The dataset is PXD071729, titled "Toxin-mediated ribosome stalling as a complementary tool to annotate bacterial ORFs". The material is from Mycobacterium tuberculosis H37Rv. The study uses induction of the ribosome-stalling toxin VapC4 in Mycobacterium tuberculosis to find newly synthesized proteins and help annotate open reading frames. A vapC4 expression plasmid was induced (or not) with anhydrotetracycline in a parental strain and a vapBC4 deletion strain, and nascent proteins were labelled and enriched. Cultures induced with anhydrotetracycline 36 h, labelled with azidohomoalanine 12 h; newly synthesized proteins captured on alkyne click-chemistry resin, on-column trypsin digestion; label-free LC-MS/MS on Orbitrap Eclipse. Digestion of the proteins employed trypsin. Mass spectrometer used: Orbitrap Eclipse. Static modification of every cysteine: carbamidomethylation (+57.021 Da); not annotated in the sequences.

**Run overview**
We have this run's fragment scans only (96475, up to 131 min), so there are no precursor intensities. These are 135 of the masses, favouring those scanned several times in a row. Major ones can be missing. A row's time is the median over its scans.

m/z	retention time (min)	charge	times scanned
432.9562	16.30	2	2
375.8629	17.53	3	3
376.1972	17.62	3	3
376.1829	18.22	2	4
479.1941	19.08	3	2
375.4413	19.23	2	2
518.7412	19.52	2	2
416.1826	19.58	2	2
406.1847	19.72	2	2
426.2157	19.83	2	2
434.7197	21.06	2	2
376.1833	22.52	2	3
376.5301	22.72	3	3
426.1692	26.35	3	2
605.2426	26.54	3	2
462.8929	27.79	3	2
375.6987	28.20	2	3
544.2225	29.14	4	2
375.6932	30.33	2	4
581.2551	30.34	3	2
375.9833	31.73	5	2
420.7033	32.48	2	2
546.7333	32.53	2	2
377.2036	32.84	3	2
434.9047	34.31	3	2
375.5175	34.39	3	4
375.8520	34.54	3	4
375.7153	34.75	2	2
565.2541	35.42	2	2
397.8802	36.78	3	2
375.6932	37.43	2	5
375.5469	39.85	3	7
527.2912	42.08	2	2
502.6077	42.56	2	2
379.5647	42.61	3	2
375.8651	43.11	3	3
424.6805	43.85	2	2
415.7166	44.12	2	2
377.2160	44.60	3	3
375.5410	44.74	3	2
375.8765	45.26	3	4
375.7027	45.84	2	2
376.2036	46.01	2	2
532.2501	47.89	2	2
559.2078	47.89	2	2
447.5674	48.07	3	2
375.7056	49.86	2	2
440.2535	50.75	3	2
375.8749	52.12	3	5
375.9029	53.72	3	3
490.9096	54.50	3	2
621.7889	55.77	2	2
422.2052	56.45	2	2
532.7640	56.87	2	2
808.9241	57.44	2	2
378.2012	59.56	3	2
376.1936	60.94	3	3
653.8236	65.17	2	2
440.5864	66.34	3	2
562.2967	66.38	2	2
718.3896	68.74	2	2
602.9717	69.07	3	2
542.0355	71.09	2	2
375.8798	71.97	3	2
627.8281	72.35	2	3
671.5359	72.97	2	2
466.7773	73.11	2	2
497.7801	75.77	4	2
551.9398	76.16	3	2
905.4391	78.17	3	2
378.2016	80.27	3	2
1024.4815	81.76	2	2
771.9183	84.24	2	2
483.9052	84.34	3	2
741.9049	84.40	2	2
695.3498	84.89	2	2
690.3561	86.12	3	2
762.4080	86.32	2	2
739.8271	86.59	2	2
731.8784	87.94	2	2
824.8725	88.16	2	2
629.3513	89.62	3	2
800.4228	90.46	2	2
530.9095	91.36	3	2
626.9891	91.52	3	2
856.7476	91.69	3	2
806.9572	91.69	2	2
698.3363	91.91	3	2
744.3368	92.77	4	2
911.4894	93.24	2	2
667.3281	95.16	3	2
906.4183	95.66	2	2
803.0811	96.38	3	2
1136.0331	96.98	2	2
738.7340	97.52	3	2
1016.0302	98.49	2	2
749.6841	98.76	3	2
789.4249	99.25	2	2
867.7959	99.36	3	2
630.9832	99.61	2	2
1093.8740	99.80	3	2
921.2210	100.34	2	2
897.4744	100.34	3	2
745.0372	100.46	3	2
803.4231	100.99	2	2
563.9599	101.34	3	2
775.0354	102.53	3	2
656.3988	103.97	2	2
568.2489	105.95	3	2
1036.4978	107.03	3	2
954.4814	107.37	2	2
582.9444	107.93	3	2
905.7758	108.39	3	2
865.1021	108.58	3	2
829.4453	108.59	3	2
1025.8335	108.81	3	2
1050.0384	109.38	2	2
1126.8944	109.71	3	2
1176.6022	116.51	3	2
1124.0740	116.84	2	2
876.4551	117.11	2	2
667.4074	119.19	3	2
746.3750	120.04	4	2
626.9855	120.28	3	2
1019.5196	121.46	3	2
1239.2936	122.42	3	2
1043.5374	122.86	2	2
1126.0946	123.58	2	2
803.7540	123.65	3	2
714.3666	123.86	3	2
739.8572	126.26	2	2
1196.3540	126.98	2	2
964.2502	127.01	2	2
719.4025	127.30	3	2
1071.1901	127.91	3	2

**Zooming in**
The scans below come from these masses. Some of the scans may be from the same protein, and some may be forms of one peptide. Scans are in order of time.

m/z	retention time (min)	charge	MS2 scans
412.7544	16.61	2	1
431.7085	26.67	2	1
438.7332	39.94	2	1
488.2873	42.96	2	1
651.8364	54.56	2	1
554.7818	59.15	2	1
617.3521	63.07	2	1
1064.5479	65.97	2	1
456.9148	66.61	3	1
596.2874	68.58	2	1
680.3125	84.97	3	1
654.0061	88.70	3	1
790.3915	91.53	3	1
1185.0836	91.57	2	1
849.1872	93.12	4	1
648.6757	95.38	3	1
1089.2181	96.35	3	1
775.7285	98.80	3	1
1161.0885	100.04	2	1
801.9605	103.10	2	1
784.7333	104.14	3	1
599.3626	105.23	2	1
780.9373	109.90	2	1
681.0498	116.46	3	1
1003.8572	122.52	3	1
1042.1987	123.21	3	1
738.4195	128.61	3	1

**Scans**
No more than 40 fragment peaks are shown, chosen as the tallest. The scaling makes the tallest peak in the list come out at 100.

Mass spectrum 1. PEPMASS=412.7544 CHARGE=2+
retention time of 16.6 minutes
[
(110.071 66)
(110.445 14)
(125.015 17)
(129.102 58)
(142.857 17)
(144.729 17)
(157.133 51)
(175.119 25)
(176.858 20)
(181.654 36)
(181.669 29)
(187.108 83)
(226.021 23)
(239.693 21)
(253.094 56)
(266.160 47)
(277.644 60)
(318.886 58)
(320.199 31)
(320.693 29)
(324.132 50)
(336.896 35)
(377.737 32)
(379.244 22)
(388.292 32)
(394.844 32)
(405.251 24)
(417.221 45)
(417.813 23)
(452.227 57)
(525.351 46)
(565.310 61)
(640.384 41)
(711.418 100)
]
Annotated peaks:
y3 388.292
y4 525.351
y5 640.384
y5++ 320.693
y6 711.418
b5 565.310
y1-H2O 129.102
a2 157.133
int(ADH) 324.132
int(HKL) 379.244
int(ADHK) 452.227
imm. H 110.071
Suggested sequence: IADHKLK
Match confidence: 90%
Other candidates: none close
Source protein: Low molecular weight antigen MTB12 (mtb12, P9WIN7)

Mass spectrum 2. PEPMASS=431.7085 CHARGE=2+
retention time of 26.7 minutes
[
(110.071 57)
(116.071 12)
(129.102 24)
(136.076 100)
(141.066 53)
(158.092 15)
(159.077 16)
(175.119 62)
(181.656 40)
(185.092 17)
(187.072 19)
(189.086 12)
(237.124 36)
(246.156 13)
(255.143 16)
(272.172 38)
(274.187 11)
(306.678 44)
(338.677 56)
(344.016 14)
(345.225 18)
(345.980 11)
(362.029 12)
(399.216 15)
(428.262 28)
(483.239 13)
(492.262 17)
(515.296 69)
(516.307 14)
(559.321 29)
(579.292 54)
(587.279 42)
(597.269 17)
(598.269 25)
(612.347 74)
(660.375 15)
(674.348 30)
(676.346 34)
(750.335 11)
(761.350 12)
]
Annotated peaks:
y1 175.119
y3 345.225
y4 492.262
y5 579.292
y6 676.346
y6++ 338.677
b2 187.072
y1-NH3 158.092
y4-CH4SO 428.262
y5-CH4SO 515.296
y6-CH4SO 612.347
y6-CH4SO++ 306.678
a2 159.077
Suggested sequence: ADPSM[Oxidation]GIR
Match confidence: 99%
Other candidates: none close
Source protein: Probable acyl-CoA dehydrogenase FadE24 (fadE24, P95187)

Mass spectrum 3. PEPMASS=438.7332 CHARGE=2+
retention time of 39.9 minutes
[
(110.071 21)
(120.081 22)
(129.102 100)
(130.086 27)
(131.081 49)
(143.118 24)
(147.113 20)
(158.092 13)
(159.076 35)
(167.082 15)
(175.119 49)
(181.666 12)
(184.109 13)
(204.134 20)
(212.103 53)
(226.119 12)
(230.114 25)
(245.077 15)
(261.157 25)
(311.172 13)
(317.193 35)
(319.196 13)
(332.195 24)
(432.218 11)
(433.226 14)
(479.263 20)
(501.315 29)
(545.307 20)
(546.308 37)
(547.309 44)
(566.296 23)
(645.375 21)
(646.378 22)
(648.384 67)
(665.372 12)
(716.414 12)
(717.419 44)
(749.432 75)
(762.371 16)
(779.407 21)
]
Annotated peaks:
y1 147.113
y2 261.157
y3 332.195
y4 479.263
y5 566.296
y7 779.407
b2 212.103
b3 311.172
y1-H2O 129.102
y1-NH3 130.086
a2 184.109
imm. F 120.081
Suggested sequence: PNVSFANK
Match confidence: 99%
Other candidates: none close
Source protein: Low molecular weight antigen MTB12 (mtb12, P9WIN7)

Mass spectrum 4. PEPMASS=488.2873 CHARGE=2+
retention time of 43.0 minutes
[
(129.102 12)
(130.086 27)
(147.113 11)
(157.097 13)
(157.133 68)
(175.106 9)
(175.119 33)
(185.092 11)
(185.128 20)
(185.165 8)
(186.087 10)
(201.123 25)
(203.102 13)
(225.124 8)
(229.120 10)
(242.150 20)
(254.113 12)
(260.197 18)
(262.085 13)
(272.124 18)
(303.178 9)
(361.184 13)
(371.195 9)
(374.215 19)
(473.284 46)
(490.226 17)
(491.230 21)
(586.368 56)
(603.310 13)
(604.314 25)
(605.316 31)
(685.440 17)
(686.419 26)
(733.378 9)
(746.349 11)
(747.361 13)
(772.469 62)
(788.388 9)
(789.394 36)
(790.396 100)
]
Annotated peaks: no ion series assigned
Suggested sequence: unassigned
Some peaks fit a peptide that may have been co-isolated: TTSVIVAGAR (2+, m/z 487.79): y1 175.119, b2 203.102, y3 303.178, y4 374.215, y5 473.284, y6 586.368, y7 685.440, y8 772.469

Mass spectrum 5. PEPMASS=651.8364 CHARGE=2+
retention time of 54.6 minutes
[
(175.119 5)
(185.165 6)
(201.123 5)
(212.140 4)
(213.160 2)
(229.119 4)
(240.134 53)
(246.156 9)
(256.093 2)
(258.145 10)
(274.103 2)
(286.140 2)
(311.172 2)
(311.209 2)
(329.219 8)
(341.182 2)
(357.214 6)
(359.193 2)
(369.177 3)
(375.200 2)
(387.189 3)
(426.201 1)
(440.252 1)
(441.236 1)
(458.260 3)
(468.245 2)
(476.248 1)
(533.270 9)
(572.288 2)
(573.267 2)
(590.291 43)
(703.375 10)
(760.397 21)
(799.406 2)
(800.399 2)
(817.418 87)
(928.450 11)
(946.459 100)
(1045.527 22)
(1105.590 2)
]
Annotated peaks:
y1 175.119
y2 246.156
y3 375.200
y4 476.248
y5 533.270
y6 590.291
y7 703.375
y8 760.397
y9 817.418
y10 946.459
y11 1045.527
b3 258.145
b4 357.214
y6-NH3 573.267
y9-H2O 799.406
y9-NH3 800.399
y10-H2O 928.450
b3-H2O 240.134
b5-H2O 468.245
a4 329.219
int(LV-CO) 185.165
int(SL) 201.123
int(LV) 213.160
int(VE) 229.119
int(VEG) 286.140
Suggested sequence: GSLVEGGIGGTEAR
Match confidence: 99%
Other candidates: none close
Source protein: Low molecular weight antigen MTB12 (mtb12, P9WIN7)

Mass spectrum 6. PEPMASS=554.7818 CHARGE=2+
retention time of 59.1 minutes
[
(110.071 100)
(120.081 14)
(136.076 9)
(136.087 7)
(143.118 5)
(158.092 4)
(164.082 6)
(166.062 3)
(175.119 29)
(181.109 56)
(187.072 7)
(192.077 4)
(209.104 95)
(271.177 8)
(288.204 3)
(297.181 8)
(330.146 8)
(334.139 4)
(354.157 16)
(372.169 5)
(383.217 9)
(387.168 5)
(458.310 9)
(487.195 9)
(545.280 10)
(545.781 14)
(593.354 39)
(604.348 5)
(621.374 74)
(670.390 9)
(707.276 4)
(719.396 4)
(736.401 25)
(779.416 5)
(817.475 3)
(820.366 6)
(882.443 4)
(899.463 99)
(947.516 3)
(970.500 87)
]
Annotated peaks:
y1 175.119
y2 288.204
y4 458.310
y5 621.374
y6 736.401
y7 899.463
y8 970.500
b2 209.104
b3 372.169
b4 487.195
b6 707.276
b7 820.366
y1-NH3 158.092
y2-NH3 271.177
y5-NH3 604.348
y7-NH3 882.443
b3-H2O 354.157
a2 181.109
prec-H2O++ 545.280
imm. H 110.071
imm. Y 136.076
prec-H2O++ iso1 545.781
Suggested sequence: HAYDYGLIR picked at isotope +1
Match confidence: 90%
Other candidates: none close
Source protein: Ribosome hibernation promotion factor (hpf, O05886)
Looks chimeric with: [Gln->pyro-Glu]-QAFGEPIAHR (2+, m/z 554.78): b3 330.146, y3 383.217, b4 387.168, y5 593.354, y7 779.416

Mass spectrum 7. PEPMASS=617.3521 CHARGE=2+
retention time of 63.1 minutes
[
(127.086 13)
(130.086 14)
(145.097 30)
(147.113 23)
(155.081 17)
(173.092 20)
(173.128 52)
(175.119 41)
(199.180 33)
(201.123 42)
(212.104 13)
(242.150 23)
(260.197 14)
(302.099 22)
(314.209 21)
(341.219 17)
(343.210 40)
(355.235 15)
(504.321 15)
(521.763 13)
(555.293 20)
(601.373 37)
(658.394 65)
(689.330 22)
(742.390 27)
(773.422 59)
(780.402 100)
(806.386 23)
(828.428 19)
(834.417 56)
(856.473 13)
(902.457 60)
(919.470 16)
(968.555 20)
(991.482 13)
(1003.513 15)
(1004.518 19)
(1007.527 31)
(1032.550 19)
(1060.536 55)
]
Annotated peaks:
y1 175.119
y3 343.210
y5 555.293
y7 780.402
y10 1007.527
b4 355.235
a2 199.180
int(LGA) 242.150
int(LGAV) 341.219
Suggested sequence: LLGAVPQPDPAR
Match confidence: 99%
Other candidates: none close
Source protein: Oligopeptide transport ATP-binding protein OppD (oppD, P9WQJ5)
Looks chimeric with: ATGTEDGPPFIK (2+, m/z 616.81): y1 147.113, b2 173.092, y2 260.197, y4 504.321, y5 601.373, y6 658.394, y7 773.422, y9 1003.513, y10 1060.536

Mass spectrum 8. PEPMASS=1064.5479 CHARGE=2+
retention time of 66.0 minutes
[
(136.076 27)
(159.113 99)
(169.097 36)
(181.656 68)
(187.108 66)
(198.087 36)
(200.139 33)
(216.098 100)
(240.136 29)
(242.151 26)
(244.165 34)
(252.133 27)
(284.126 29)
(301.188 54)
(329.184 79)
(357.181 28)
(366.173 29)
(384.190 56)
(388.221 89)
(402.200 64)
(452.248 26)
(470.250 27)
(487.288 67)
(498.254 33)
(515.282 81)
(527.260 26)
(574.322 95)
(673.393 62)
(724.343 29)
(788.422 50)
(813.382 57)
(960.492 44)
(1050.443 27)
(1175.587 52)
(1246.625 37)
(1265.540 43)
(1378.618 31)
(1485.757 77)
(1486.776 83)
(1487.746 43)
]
Annotated peaks:
y2 244.165
y3 301.188
y4 388.221
y5 487.288
y6 574.322
y7 673.393
y8 788.422
y10 960.492
y13 1175.587
y14 1246.625
y17 1485.757
b2 187.108
b4 402.200
b5 515.282
b2-H2O 169.097
b4-H2O 384.190
b5-NH3 498.254
a2 159.113
int(TN-H2O) 198.087
int(TN) 216.098
int(PAA) 240.136
int(IQ) 242.151
int(TNI) 329.184
Suggested sequence: SVTNIQPAAAGSATADVSVSGPK
Match confidence: 99%
Other candidates: none close
Source protein: Low molecular weight antigen MTB12 (mtb12, P9WIN7)

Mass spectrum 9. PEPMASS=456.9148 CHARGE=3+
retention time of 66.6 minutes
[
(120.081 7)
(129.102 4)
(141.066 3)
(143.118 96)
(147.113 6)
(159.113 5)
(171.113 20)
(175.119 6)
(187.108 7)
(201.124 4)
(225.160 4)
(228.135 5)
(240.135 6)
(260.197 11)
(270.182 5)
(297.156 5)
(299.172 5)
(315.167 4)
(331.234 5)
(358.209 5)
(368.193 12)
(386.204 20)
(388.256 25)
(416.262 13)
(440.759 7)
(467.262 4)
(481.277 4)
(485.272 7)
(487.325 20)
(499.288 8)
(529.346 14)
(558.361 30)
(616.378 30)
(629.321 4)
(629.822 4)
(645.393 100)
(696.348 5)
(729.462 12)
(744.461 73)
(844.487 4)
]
Annotated peaks:
y1 147.113
y5 499.288
y1-H2O 129.102
y2-NH3 201.124
y5-H2O 481.277
Suggested sequence: ELAERDRPPSAK
Match confidence: 25%
Other candidates: APLQAM[Oxidation]LPDLQR, 15%; none of these, 60%
Looks chimeric with: GIVSAVGAIK (2+, m/z 457.79): b2 171.113, y2 260.197, b3 270.182, y3 331.234, y4 388.256, y5 487.325, y6 558.361, y7 645.393, y8 744.461

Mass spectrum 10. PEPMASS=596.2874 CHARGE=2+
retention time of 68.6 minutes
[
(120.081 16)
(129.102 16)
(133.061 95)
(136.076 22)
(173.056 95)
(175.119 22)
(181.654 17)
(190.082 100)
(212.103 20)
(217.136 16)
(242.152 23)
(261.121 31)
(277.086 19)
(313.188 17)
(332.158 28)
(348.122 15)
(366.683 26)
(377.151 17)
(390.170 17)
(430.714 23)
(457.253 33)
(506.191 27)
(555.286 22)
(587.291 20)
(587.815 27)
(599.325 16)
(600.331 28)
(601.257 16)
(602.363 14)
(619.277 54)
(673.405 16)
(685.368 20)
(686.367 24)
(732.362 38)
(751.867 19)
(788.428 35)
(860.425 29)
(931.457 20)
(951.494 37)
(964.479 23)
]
Annotated peaks:
y1 133.061
y2 190.082
y3 261.121
y4 332.158
b4 377.151
b5 506.191
b6 619.277
b7 732.362
b8 860.425
b9 931.457
y2-NH3 173.056
b3-H2O 212.103
b6-H2O 601.257
prec-H2O++ 587.291
int(LQ) 242.152
int(M[Oxidation]E) 277.086
int(LQA) 313.188
int(AM[Oxidation]E) 348.122
int(M[Oxidation]EL) 390.170
Suggested sequence: ASAM[Oxidation]ELLQAAGN
Match confidence: 99%
Other candidates: none close
Source protein: Low molecular weight antigen MTB12 (mtb12, P9WIN7)

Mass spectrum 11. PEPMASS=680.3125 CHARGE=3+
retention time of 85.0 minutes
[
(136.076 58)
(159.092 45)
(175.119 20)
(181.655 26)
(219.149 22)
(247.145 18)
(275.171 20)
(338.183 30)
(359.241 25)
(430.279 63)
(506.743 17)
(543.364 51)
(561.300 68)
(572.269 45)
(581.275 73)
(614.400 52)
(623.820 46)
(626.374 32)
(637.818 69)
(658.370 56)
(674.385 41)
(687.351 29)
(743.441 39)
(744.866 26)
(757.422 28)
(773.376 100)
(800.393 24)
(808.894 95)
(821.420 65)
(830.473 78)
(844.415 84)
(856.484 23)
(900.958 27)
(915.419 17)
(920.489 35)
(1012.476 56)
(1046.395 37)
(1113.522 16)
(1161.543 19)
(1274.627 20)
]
Annotated peaks:
y1 175.119
y3 359.241
y4 430.279
y5 543.364
y6 614.400
y7 743.441
y8 830.473
b10 1046.395
imm. Y 136.076
Suggested sequence: LGEDEASDNDYSEALALAR
Match confidence: 90%
Other candidates: none close
Source protein: Probable acyl-CoA dehydrogenase FadE24 (fadE24, P95187)
Looks chimeric with: INHVHTGGNSSGIVDGAALVM[Oxidation]IGSAAAGK (4+, m/z 680.85): y3 275.171, y7 561.300, y8 674.385, y9 821.420, y10 920.489, b12 1161.543, b13 1274.627

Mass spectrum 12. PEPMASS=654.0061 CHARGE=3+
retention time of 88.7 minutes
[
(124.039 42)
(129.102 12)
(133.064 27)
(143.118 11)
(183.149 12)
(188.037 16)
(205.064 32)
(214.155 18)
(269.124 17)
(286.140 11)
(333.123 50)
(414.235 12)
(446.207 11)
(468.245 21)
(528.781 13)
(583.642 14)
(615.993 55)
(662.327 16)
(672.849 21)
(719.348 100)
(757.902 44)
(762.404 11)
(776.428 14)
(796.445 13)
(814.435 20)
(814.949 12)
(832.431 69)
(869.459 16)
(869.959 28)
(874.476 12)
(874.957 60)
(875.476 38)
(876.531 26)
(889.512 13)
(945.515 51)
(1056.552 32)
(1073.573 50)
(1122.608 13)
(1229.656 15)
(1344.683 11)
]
Annotated peaks:
y4 468.245
y6 662.327
y7 719.348
y8 832.431
y9 945.515
y10 1073.573
y12 1229.656
y13 1344.683
y13++ 672.849
y15++ 757.902
b2 205.064
b3 333.123
b4 446.207
y1-H2O 129.102
y10-NH3 1056.552
y10-NH3++ 528.781
y17-NH3++ 869.959
b3-CH4SO 269.124
int(GLD) 286.140
Suggested sequence: GM[Oxidation]QIGLDGVQLLGGHGYTK
Match confidence: 50%
Other candidates: GM[Oxidation]QLGLDGVQLLGGHGYTK, 50%
Source protein: Probable acyl-CoA dehydrogenase FadE24 (fadE24, P95187)

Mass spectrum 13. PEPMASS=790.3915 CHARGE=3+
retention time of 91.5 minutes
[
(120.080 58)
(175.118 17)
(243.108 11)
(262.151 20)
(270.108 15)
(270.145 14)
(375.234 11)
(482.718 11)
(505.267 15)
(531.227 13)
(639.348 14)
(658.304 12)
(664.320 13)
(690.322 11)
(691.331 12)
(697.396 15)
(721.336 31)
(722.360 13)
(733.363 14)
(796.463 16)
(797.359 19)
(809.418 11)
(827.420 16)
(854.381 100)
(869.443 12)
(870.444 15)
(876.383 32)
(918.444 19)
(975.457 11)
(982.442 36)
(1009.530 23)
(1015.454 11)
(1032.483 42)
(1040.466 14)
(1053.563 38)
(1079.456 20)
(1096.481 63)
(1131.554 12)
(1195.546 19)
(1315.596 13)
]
Annotated peaks:
y1 175.118
y2 262.151
y3 375.234
y6 797.359
y7 854.381
y8 982.442
y9 1096.481
y10 1195.546
b8 827.420
y6-CH4SO 733.363
y8-CH4SO 918.444
y8-H2O++ 482.718
y9-CH4SO 1032.483
y9-NH3 1079.456
y10-CH4SO 1131.554
b3-H2O 270.145
b8-H2O 809.418
b10-H2O 1009.530
int(QN) 243.108
int(PVTQNV) 639.348
imm. F 120.080
Suggested sequence: LSSPVTQNVTFVNQGGW[Dioxidation]M[Oxidation]LSR
Match confidence: 40%
Other candidates: none of these, 60%
Source protein: Low molecular weight antigen MTB12 (mtb12, P9WIN7), if the peptide is right

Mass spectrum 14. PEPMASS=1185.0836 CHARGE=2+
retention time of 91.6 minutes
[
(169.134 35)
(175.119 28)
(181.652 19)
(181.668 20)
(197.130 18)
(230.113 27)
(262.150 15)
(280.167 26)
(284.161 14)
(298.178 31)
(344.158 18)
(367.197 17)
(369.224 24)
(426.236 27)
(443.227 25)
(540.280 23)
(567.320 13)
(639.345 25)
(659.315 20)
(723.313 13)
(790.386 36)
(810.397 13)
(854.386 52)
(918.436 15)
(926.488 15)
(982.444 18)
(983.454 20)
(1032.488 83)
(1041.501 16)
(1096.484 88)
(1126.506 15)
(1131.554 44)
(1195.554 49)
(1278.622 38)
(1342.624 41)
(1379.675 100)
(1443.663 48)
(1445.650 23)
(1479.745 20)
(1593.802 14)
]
Annotated peaks:
y1 175.119
y2 262.150
y7 854.386
y8 982.444
y9 1096.484
y10 1195.554
y11 1342.624
y12 1443.663
y18++ 1041.501
b9 926.488
y5-NH3 723.313
y7-CH4SO 790.386
y10-CH4SO 1131.554
y11-CH4SO 1278.622
y12-CH4SO 1379.675
y18-H2O++ 1032.488
b4-H2O 367.197
b6-H2O 567.320
b8-NH3 810.397
int(PV-CO) 169.134
int(PV) 197.130
int(TQ) 230.113
int(PVT-H2O) 280.167
int(SPV) 284.161
int(PVT) 298.178
int(TQN) 344.158
int(PVTQ) 426.236
int(VTQN) 443.227
int(PVTQN) 540.280
int(PVTQNV) 639.345
y8 iso1 983.454
Suggested sequence: LSSPVTQNVTFVNQGGW[Dioxidation]M[Oxidation]LSR
Match confidence: 40%
Other candidates: none of these, 60%
Source protein: Low molecular weight antigen MTB12 (mtb12, P9WIN7), if the peptide is right

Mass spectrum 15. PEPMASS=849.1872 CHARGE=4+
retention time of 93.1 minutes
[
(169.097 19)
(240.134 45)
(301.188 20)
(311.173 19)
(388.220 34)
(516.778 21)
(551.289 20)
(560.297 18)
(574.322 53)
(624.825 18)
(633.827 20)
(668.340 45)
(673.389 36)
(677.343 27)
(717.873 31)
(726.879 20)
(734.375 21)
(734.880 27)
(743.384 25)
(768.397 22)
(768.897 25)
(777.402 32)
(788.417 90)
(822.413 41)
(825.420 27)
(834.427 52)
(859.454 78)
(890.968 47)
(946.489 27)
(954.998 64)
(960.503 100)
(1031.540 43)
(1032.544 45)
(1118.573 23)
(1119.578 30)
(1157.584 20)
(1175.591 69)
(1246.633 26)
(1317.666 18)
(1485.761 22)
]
Compared with scan 8, this peptide measures about 1265.64 Da heavier. Recurring here: scan 8's y4, y6, y7, y8, y10, y13, y14 and y17.
Annotated peaks:
y3 301.188
y4 388.220
y6 574.322
y7 673.389
y8 788.417
y9 859.454
y10 960.503
y11 1031.540
y12 1118.573
y13 1175.591
y14 1246.633
y15 1317.666
y17 1485.761
y17++ 743.384
b8 822.413
b10 1032.544
b10++ 516.778
b11 1119.578
b11++ 560.297
b12++ 633.827
b13++ 677.343
b14++ 726.879
b15++ 777.402
b16++ 834.427
b17++ 890.968
b18++ 954.998
y13-H2O 1157.584
y17-H2O++ 734.375
b11-H2O++ 551.289
b12-H2O++ 624.825
b13-H2O++ 668.340
b14-H2O++ 717.873
b15-H2O++ 768.397
b15-NH3++ 768.897
b16-H2O++ 825.420
b18-NH3++ 946.489
int(PA) 169.097
int(PAA) 240.134
int(PAAA) 311.173
y17-H2O++ iso1 734.880
Suggested sequence: KAAEHGDLPLSFSVTNIQPAAAGSATADVSVSGPK
Match confidence: 99%
Other candidates: none close
Source protein: Low molecular weight antigen MTB12 (mtb12, P9WIN7)

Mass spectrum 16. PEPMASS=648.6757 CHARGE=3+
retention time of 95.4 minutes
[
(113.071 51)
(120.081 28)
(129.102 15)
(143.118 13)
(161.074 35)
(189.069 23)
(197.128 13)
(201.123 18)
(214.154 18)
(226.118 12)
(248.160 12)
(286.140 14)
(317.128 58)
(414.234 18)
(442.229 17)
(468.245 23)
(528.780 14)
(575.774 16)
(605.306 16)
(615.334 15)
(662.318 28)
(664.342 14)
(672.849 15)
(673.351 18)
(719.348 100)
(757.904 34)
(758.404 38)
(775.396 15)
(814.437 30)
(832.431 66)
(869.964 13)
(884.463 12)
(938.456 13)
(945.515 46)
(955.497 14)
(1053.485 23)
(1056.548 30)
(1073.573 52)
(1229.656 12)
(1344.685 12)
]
Annotated peaks:
y2 248.160
y4 468.245
y5 605.306
y7 719.348
y8 832.431
y9 945.515
y10 1073.573
y12 1229.656
y12++ 615.334
y13 1344.685
y13++ 672.849
y15++ 757.904
y16++ 814.437
b2 189.069
b3 317.128
y1-H2O 129.102
y10-NH3 1056.548
y10-NH3++ 528.780
y13-NH3++ 664.342
y17-NH3++ 869.964
a2 161.074
int(GLD) 286.140
y13++ iso1 673.351
y15++ iso1 758.404
Suggested sequence: GMQIGLDGVQLLGGHGYTK
Match confidence: 50%
Other candidates: GMQLGLDGVQLLGGHGYTK, 50%
Source protein: Probable acyl-CoA dehydrogenase FadE24 (fadE24, P95187)

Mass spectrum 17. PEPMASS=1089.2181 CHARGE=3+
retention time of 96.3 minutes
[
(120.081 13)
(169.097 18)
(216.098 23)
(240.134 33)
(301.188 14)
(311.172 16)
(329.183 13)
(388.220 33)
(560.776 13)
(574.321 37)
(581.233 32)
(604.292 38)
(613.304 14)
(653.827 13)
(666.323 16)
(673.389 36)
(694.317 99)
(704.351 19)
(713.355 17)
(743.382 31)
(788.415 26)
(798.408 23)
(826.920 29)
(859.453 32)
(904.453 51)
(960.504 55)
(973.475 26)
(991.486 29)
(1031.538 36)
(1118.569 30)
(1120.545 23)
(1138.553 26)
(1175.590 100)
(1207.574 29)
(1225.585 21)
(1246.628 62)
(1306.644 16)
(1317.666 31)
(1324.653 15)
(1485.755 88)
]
Against scan 15, the neutral mass is about 128.09 Da lighter. Shared peaks include scan 15's y10, y11, y12, y13, y14, y15, y17 and y17++. Moved by the same mass, divided by the ion's charge: that scan's b8 to 694.317 (b7 here), b10 to 904.453 (b9 here), b11 to 991.486 (b10 here), b15++ to 713.355 (b14++ here), b17++ to 826.920 (b16++ here).
Annotated peaks:
y3 301.188
y4 388.220
y6 574.321
y7 673.389
y8 788.415
y9 859.453
y10 960.504
y11 1031.538
y12 1118.569
y13 1175.590
y14 1246.628
y15 1317.666
y17 1485.755
y17++ 743.382
b6 581.233
b7 694.317
b9 904.453
b10 991.486
b11 1138.553
b12 1225.585
b13 1324.653
b14++ 713.355
b16++ 826.920
y18-H2O++ 798.408
b10-H2O 973.475
b11-H2O 1120.545
b11-H2O++ 560.776
b12-H2O 1207.574
b12-H2O++ 604.292
b13-H2O 1306.644
b13-H2O++ 653.827
b14-H2O++ 704.351
a7 666.323
int(PA) 169.097
int(TN) 216.098
int(PAA) 240.134
int(PAAA) 311.172
int(TNI) 329.183
imm. F 120.081
Suggested sequence: AAEHGDLPLSFSVTNIQPAAAGSATADVSVSGPK
Match confidence: 99%
Other candidates: none close
Source protein: Low molecular weight antigen MTB12 (mtb12, P9WIN7)

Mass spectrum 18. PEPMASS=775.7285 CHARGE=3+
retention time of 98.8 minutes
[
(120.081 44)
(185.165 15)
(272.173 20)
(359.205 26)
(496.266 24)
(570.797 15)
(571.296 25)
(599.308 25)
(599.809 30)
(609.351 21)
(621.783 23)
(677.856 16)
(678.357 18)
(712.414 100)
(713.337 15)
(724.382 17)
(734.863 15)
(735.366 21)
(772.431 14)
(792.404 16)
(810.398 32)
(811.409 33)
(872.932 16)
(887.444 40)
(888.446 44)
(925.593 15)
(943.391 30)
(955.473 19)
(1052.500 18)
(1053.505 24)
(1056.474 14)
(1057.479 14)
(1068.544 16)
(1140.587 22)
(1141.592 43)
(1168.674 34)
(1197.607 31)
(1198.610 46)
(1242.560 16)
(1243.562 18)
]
Annotated peaks:
y7 810.398
y9 1052.500
y6-H2O 735.366
imm. F 120.081
y7 iso1 811.409
Suggested sequence: LSSPVTQNVTFVNQGGW[Trp->Kynurenin]MLSR
Match confidence: 35%
Other candidates: none of these, 65%
Source protein: Low molecular weight antigen MTB12 (mtb12, P9WIN7), if the peptide is right

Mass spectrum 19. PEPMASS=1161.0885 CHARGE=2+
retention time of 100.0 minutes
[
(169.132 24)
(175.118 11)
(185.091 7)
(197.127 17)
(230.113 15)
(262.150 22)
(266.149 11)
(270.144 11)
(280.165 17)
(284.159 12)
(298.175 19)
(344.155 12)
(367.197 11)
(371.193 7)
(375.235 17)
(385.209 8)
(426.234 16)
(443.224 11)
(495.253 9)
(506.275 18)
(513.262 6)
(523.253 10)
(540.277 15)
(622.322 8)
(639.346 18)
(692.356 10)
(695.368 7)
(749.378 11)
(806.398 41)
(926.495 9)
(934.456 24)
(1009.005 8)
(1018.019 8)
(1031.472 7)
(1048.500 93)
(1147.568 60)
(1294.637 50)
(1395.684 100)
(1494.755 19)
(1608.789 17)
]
Annotated peaks:
y1 175.118
y2 262.150
y3 375.235
y4 506.275
y5 692.356
y6 749.378
y7 806.398
y8 934.456
y9 1048.500
y10 1147.568
y11 1294.637
y12 1395.684
y13 1494.755
y14 1608.789
b4 385.209
b9 926.495
y9-NH3 1031.472
y18-NH3++ 1009.005
b3-H2O 270.144
b4-H2O 367.197
b7-H2O 695.368
int(PV-CO) 169.132
int(SP) 185.091
int(PV) 197.127
int(TQ) 230.113
int(SPV-H2O) 266.149
int(PVT-H2O) 280.165
int(SPV) 284.159
int(PVT) 298.175
int(TQN) 344.155
int(SSPV) 371.193
int(PVTQ) 426.234
int(VTQN) 443.224
int(PVTQN) 540.277
int(PVTQNV) 639.346
Suggested sequence: LSSPVTQNVTFVNQGGWMLSR
Match confidence: 99%
Other candidates: none close
Source protein: Low molecular weight antigen MTB12 (mtb12, P9WIN7)

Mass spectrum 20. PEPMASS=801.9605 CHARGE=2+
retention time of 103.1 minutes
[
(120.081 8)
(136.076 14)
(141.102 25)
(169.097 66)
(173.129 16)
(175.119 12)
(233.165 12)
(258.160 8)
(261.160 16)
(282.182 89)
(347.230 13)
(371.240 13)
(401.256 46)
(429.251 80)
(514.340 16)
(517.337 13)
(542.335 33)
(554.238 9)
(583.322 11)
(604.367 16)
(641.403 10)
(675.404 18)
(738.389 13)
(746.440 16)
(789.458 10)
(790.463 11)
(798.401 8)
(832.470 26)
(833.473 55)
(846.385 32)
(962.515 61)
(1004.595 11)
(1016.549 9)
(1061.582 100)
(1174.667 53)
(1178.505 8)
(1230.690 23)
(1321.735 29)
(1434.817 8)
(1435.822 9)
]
Annotated peaks:
y3 347.230
y5 517.337
y6 604.367
y7 675.404
y8 746.440
y9 833.473
y10 962.515
y11 1061.582
y12 1174.667
y13 1321.735
y14 1434.817
b2 169.097
b3 282.182
b4 429.251
b5 542.335
b6 641.403
a2 141.102
a4 401.256
a5 514.340
int(LF-CO) 233.165
int(LF) 261.160
imm. F 120.081
y14 iso1 1435.822
Suggested sequence: PALFIVESAASGLTVK
Match confidence: 99%
Other candidates: none close
Source protein: Probable acyl-CoA dehydrogenase FadE24 (fadE24, P95187)

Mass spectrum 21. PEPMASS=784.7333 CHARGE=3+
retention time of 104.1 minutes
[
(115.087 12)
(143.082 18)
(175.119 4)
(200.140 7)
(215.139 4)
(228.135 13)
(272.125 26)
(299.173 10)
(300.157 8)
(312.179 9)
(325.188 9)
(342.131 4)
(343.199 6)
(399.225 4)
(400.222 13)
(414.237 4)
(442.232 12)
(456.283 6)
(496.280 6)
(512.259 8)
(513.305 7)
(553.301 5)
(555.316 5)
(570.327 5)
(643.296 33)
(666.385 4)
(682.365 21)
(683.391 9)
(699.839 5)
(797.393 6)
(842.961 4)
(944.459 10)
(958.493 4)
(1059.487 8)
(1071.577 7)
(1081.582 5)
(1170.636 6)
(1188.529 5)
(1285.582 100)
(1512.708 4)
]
Annotated peaks:
y1 175.119
y2 312.179
y4 512.259
y6 682.365
y7 797.393
y8 944.459
y9 1059.487
y10 1188.529
y11 1285.582
y11++ 643.296
y12++ 699.839
y13 1512.708
b2 143.082
b3 272.125
b5 442.232
b6 555.316
a2 115.087
a5 414.237
int(IN-CO) 200.140
int(IT) 215.139
int(IN) 228.135
int(AIN) 299.173
int(ELG) 300.157
int(NIP) 325.188
int(PED) 342.131
int(GITA) 343.199
int(TAIN) 400.222
Suggested sequence: AAELGITAINIPEDFDGIAEHR
Match confidence: 99%
Other candidates: none close
Source protein: Probable acyl-CoA dehydrogenase FadE24 (fadE24, P95187)

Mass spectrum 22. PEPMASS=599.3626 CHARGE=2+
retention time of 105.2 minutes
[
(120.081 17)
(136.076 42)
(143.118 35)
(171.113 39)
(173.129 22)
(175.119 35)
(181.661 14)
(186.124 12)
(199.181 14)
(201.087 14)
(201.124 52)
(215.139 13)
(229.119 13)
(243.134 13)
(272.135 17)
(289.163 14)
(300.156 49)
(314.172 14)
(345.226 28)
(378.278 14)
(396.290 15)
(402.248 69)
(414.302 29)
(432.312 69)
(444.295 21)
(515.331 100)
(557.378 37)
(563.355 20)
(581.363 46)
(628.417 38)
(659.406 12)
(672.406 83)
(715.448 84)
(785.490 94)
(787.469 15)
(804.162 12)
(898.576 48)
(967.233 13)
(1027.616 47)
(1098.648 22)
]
Annotated peaks:
y1 175.119
y3 345.226
y4 444.295
y5 557.378
y6 672.406
y7 785.490
y8 898.576
y9 1027.616
y10 1098.648
b2 171.113
b3 300.156
a2 143.118
int(AE) 201.087
int(LD-CO) 201.124
int(EL-CO) 215.139
int(LD) 229.119
int(EL) 243.134
int(AEL) 314.172
Suggested sequence: VAELLDIVGLR
Match confidence: 99%
Other candidates: none close
Source protein: Oligopeptide transport ATP-binding protein OppD (oppD, P9WQJ5)

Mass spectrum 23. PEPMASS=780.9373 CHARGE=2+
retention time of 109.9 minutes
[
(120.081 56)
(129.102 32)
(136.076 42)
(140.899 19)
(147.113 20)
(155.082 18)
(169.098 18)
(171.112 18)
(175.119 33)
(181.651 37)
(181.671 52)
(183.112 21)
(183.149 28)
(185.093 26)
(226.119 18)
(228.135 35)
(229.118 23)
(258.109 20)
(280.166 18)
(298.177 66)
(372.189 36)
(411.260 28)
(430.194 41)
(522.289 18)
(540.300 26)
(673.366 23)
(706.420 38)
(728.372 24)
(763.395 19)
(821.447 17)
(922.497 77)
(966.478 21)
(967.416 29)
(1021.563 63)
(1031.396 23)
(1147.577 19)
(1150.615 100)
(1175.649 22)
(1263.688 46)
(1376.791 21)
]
Annotated peaks:
y1 175.119
y6 706.420
y7 821.447
y8 922.497
y9 1021.563
y10 1150.615
y11 1263.688
y12 1376.791
b2 185.093
b3 298.177
b4 411.260
b5 540.300
b3-H2O 280.166
b5-H2O 522.289
int(AV) 171.112
int(EV) 229.118
imm. F 120.081
Suggested sequence: SPLLEVTDLAVTFR
Match confidence: 99%
Other candidates: none close
Source protein: Oligopeptide transport ATP-binding protein OppD (oppD, P9WQJ5)

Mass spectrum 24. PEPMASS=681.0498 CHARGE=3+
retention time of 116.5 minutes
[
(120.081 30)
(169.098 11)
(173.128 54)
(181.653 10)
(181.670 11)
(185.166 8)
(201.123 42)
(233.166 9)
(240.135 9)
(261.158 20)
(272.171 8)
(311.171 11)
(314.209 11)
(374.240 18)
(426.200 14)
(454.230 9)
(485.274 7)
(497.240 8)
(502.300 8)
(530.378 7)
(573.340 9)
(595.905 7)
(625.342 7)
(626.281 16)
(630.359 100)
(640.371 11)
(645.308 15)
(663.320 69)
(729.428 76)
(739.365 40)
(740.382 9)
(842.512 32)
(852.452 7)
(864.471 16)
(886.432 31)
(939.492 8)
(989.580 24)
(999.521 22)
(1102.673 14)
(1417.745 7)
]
Annotated peaks:
y3 261.158
y4 374.240
y5 502.300
y6 573.340
y7 630.359
y8 729.428
y9 842.512
y10 989.580
y11 1102.673
y18++ 864.471
b2 201.123
b3 314.209
b10 939.492
y5-NH3 485.274
a2 173.128
int(PA) 169.098
int(PAA) 240.135
int(PAAA) 311.171
int(PAAAD) 426.200
int(PAAADA) 497.240
imm. F 120.081
Suggested sequence: SLIPAAADAELFIVGAQLGGK
Match confidence: 99%
Other candidates: none close
Source protein: Probable acyl-CoA dehydrogenase FadE24 (fadE24, P95187)

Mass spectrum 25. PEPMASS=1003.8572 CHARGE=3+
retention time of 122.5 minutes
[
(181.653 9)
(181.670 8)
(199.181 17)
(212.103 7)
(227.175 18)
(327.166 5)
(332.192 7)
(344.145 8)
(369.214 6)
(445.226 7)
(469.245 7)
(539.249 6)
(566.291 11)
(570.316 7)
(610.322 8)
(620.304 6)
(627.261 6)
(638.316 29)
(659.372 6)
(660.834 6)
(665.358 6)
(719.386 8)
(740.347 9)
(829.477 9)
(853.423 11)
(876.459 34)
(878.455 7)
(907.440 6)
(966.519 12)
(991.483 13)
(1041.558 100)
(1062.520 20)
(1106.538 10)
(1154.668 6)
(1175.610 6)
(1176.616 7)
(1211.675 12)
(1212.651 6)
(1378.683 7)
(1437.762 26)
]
Annotated peaks:
y3 332.192
y5 566.291
y6 665.358
y8 876.459
y9 991.483
y10 1062.520
y11 1175.610
b4 327.166
b6 539.249
b7 638.316
b10 907.440
b12 1106.538
b7-H2O 620.304
a7 610.322
int(VPTA) 369.214
y11 iso1 1176.616
Suggested sequence: PASAPDVPTAAQLTSLLNSLADPNVSFANK
Match confidence: 90%
Other candidates: none close
Source protein: Low molecular weight antigen MTB12 (mtb12, P9WIN7)

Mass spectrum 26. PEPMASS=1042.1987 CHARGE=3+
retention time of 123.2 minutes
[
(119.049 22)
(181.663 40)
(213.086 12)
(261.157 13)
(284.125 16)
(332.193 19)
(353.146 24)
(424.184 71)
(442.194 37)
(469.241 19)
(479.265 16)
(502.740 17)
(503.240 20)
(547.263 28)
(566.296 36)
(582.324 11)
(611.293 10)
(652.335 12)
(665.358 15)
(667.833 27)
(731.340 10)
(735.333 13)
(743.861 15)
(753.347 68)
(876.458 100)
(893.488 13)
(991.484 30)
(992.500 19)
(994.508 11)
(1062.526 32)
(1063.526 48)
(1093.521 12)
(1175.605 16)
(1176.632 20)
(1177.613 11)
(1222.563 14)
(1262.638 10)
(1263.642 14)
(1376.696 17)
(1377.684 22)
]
Compared with scan 25, the neutral mass is about 115.02 Da heavier. Shared peaks include that scan's y3, y5, y6, y8, y9, y10 and y11. Shifted by that mass: that scan's b4 to 442.194 (b5 here), b7 to 753.347 (b8 here).
Annotated peaks:
y2 261.157
y3 332.193
y4 479.265
y5 566.296
y6 665.358
y8 876.458
y9 991.484
y10 1062.526
y11 1175.605
y12 1262.638
y13 1376.696
b2 213.086
b3 284.125
b5 442.194
b8 753.347
b12 1093.521
y23-H2O++ 1177.613
b4-H2O 353.146
b5-H2O 424.184
b8-H2O 735.333
int(PTAAQ) 469.241
int(PTAAQL) 582.324
y12 iso1 1263.642
Suggested sequence: DPASAPDVPTAAQLTSLLNSLADPNVSFANK
Match confidence: 99%
Other candidates: none close
Source protein: Low molecular weight antigen MTB12 (mtb12, P9WIN7)

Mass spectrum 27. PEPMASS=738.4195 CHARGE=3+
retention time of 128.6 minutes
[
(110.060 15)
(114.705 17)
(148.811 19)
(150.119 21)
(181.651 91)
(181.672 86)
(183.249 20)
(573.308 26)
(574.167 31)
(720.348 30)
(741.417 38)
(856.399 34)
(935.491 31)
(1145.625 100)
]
Annotated peaks:
y8 935.491
y10 1145.625
y10++ 573.308
b8 741.417
Suggested sequence: TGIDVALALLTPIVGQEFLDK
Match confidence: 60%
Other candidates: none of these, 40%
Source protein: Probable acyl-CoA dehydrogenase FadE24 (fadE24, P95187), if the peptide is right

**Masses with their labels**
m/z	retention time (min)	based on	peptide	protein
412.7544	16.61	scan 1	IADHKLK	mtb12
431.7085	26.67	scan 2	ADPSM[Oxidation]GIR	fadE24
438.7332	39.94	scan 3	PNVSFANK	mtb12
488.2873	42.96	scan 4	unassigned	-
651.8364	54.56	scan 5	GSLVEGGIGGTEAR	mtb12
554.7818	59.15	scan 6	HAYDYGLIR picked at isotope +1	hpf
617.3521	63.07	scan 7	LLGAVPQPDPAR	oppD
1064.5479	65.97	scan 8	SVTNIQPAAAGSATADVSVSGPK	mtb12
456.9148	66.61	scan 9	ELAERDRPPSAK (only a guess)	-
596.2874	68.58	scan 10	ASAM[Oxidation]ELLQAAGN	mtb12
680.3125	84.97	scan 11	LGEDEASDNDYSEALALAR	fadE24
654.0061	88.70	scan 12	GM[Oxidation]QIGLDGVQLLGGHGYTK (I or L uncertain)	fadE24
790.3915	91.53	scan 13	LSSPVTQNVTFVNQGGW[Dioxidation]M[Oxidation]LSR (only a guess)	mtb12, if the peptide is right
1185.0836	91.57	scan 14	LSSPVTQNVTFVNQGGW[Dioxidation]M[Oxidation]LSR (only a guess)	mtb12, if the peptide is right
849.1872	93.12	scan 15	KAAEHGDLPLSFSVTNIQPAAAGSATADVSVSGPK	mtb12
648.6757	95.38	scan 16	GMQIGLDGVQLLGGHGYTK (I or L uncertain)	fadE24
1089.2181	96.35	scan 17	AAEHGDLPLSFSVTNIQPAAAGSATADVSVSGPK	mtb12
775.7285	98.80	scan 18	LSSPVTQNVTFVNQGGW[Trp->Kynurenin]MLSR (only a guess)	mtb12, if the peptide is right
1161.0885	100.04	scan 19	LSSPVTQNVTFVNQGGWMLSR	mtb12
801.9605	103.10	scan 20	PALFIVESAASGLTVK	fadE24
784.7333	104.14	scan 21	AAELGITAINIPEDFDGIAEHR	fadE24
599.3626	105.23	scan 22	VAELLDIVGLR	oppD
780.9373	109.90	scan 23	SPLLEVTDLAVTFR	oppD
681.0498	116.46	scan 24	SLIPAAADAELFIVGAQLGGK	fadE24
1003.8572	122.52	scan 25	PASAPDVPTAAQLTSLLNSLADPNVSFANK	mtb12
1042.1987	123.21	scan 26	DPASAPDVPTAAQLTSLLNSLADPNVSFANK	mtb12
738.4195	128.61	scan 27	TGIDVALALLTPIVGQEFLDK (uncertain)	fadE24, if the peptide is right

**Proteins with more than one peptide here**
- Scans 1, 3, 5, 8, 10, 15, 17, 19, 25 and 26: 10 peptides of Low molecular weight antigen MTB12 (mtb12, P9WIN7). These scans cover residues 49-168 of its 168 residues. Scans 13, 14 and 18 may belong here too.
- Scans 2, 11, 12, 16, 20, 21 and 24: 6 peptides of Probable acyl-CoA dehydrogenase FadE24 (fadE24, P95187). These scans cover residues 149-170, 261-305, 325-343 and 427-445 of its 468 residues. Scan 27 may belong here too.
- Scans 7, 22 and 23: 3 peptides of Oligopeptide transport ATP-binding protein OppD (oppD, P9WQJ5). These scans cover residues 2-15, 479-489 and 599-610 of its 612 residues.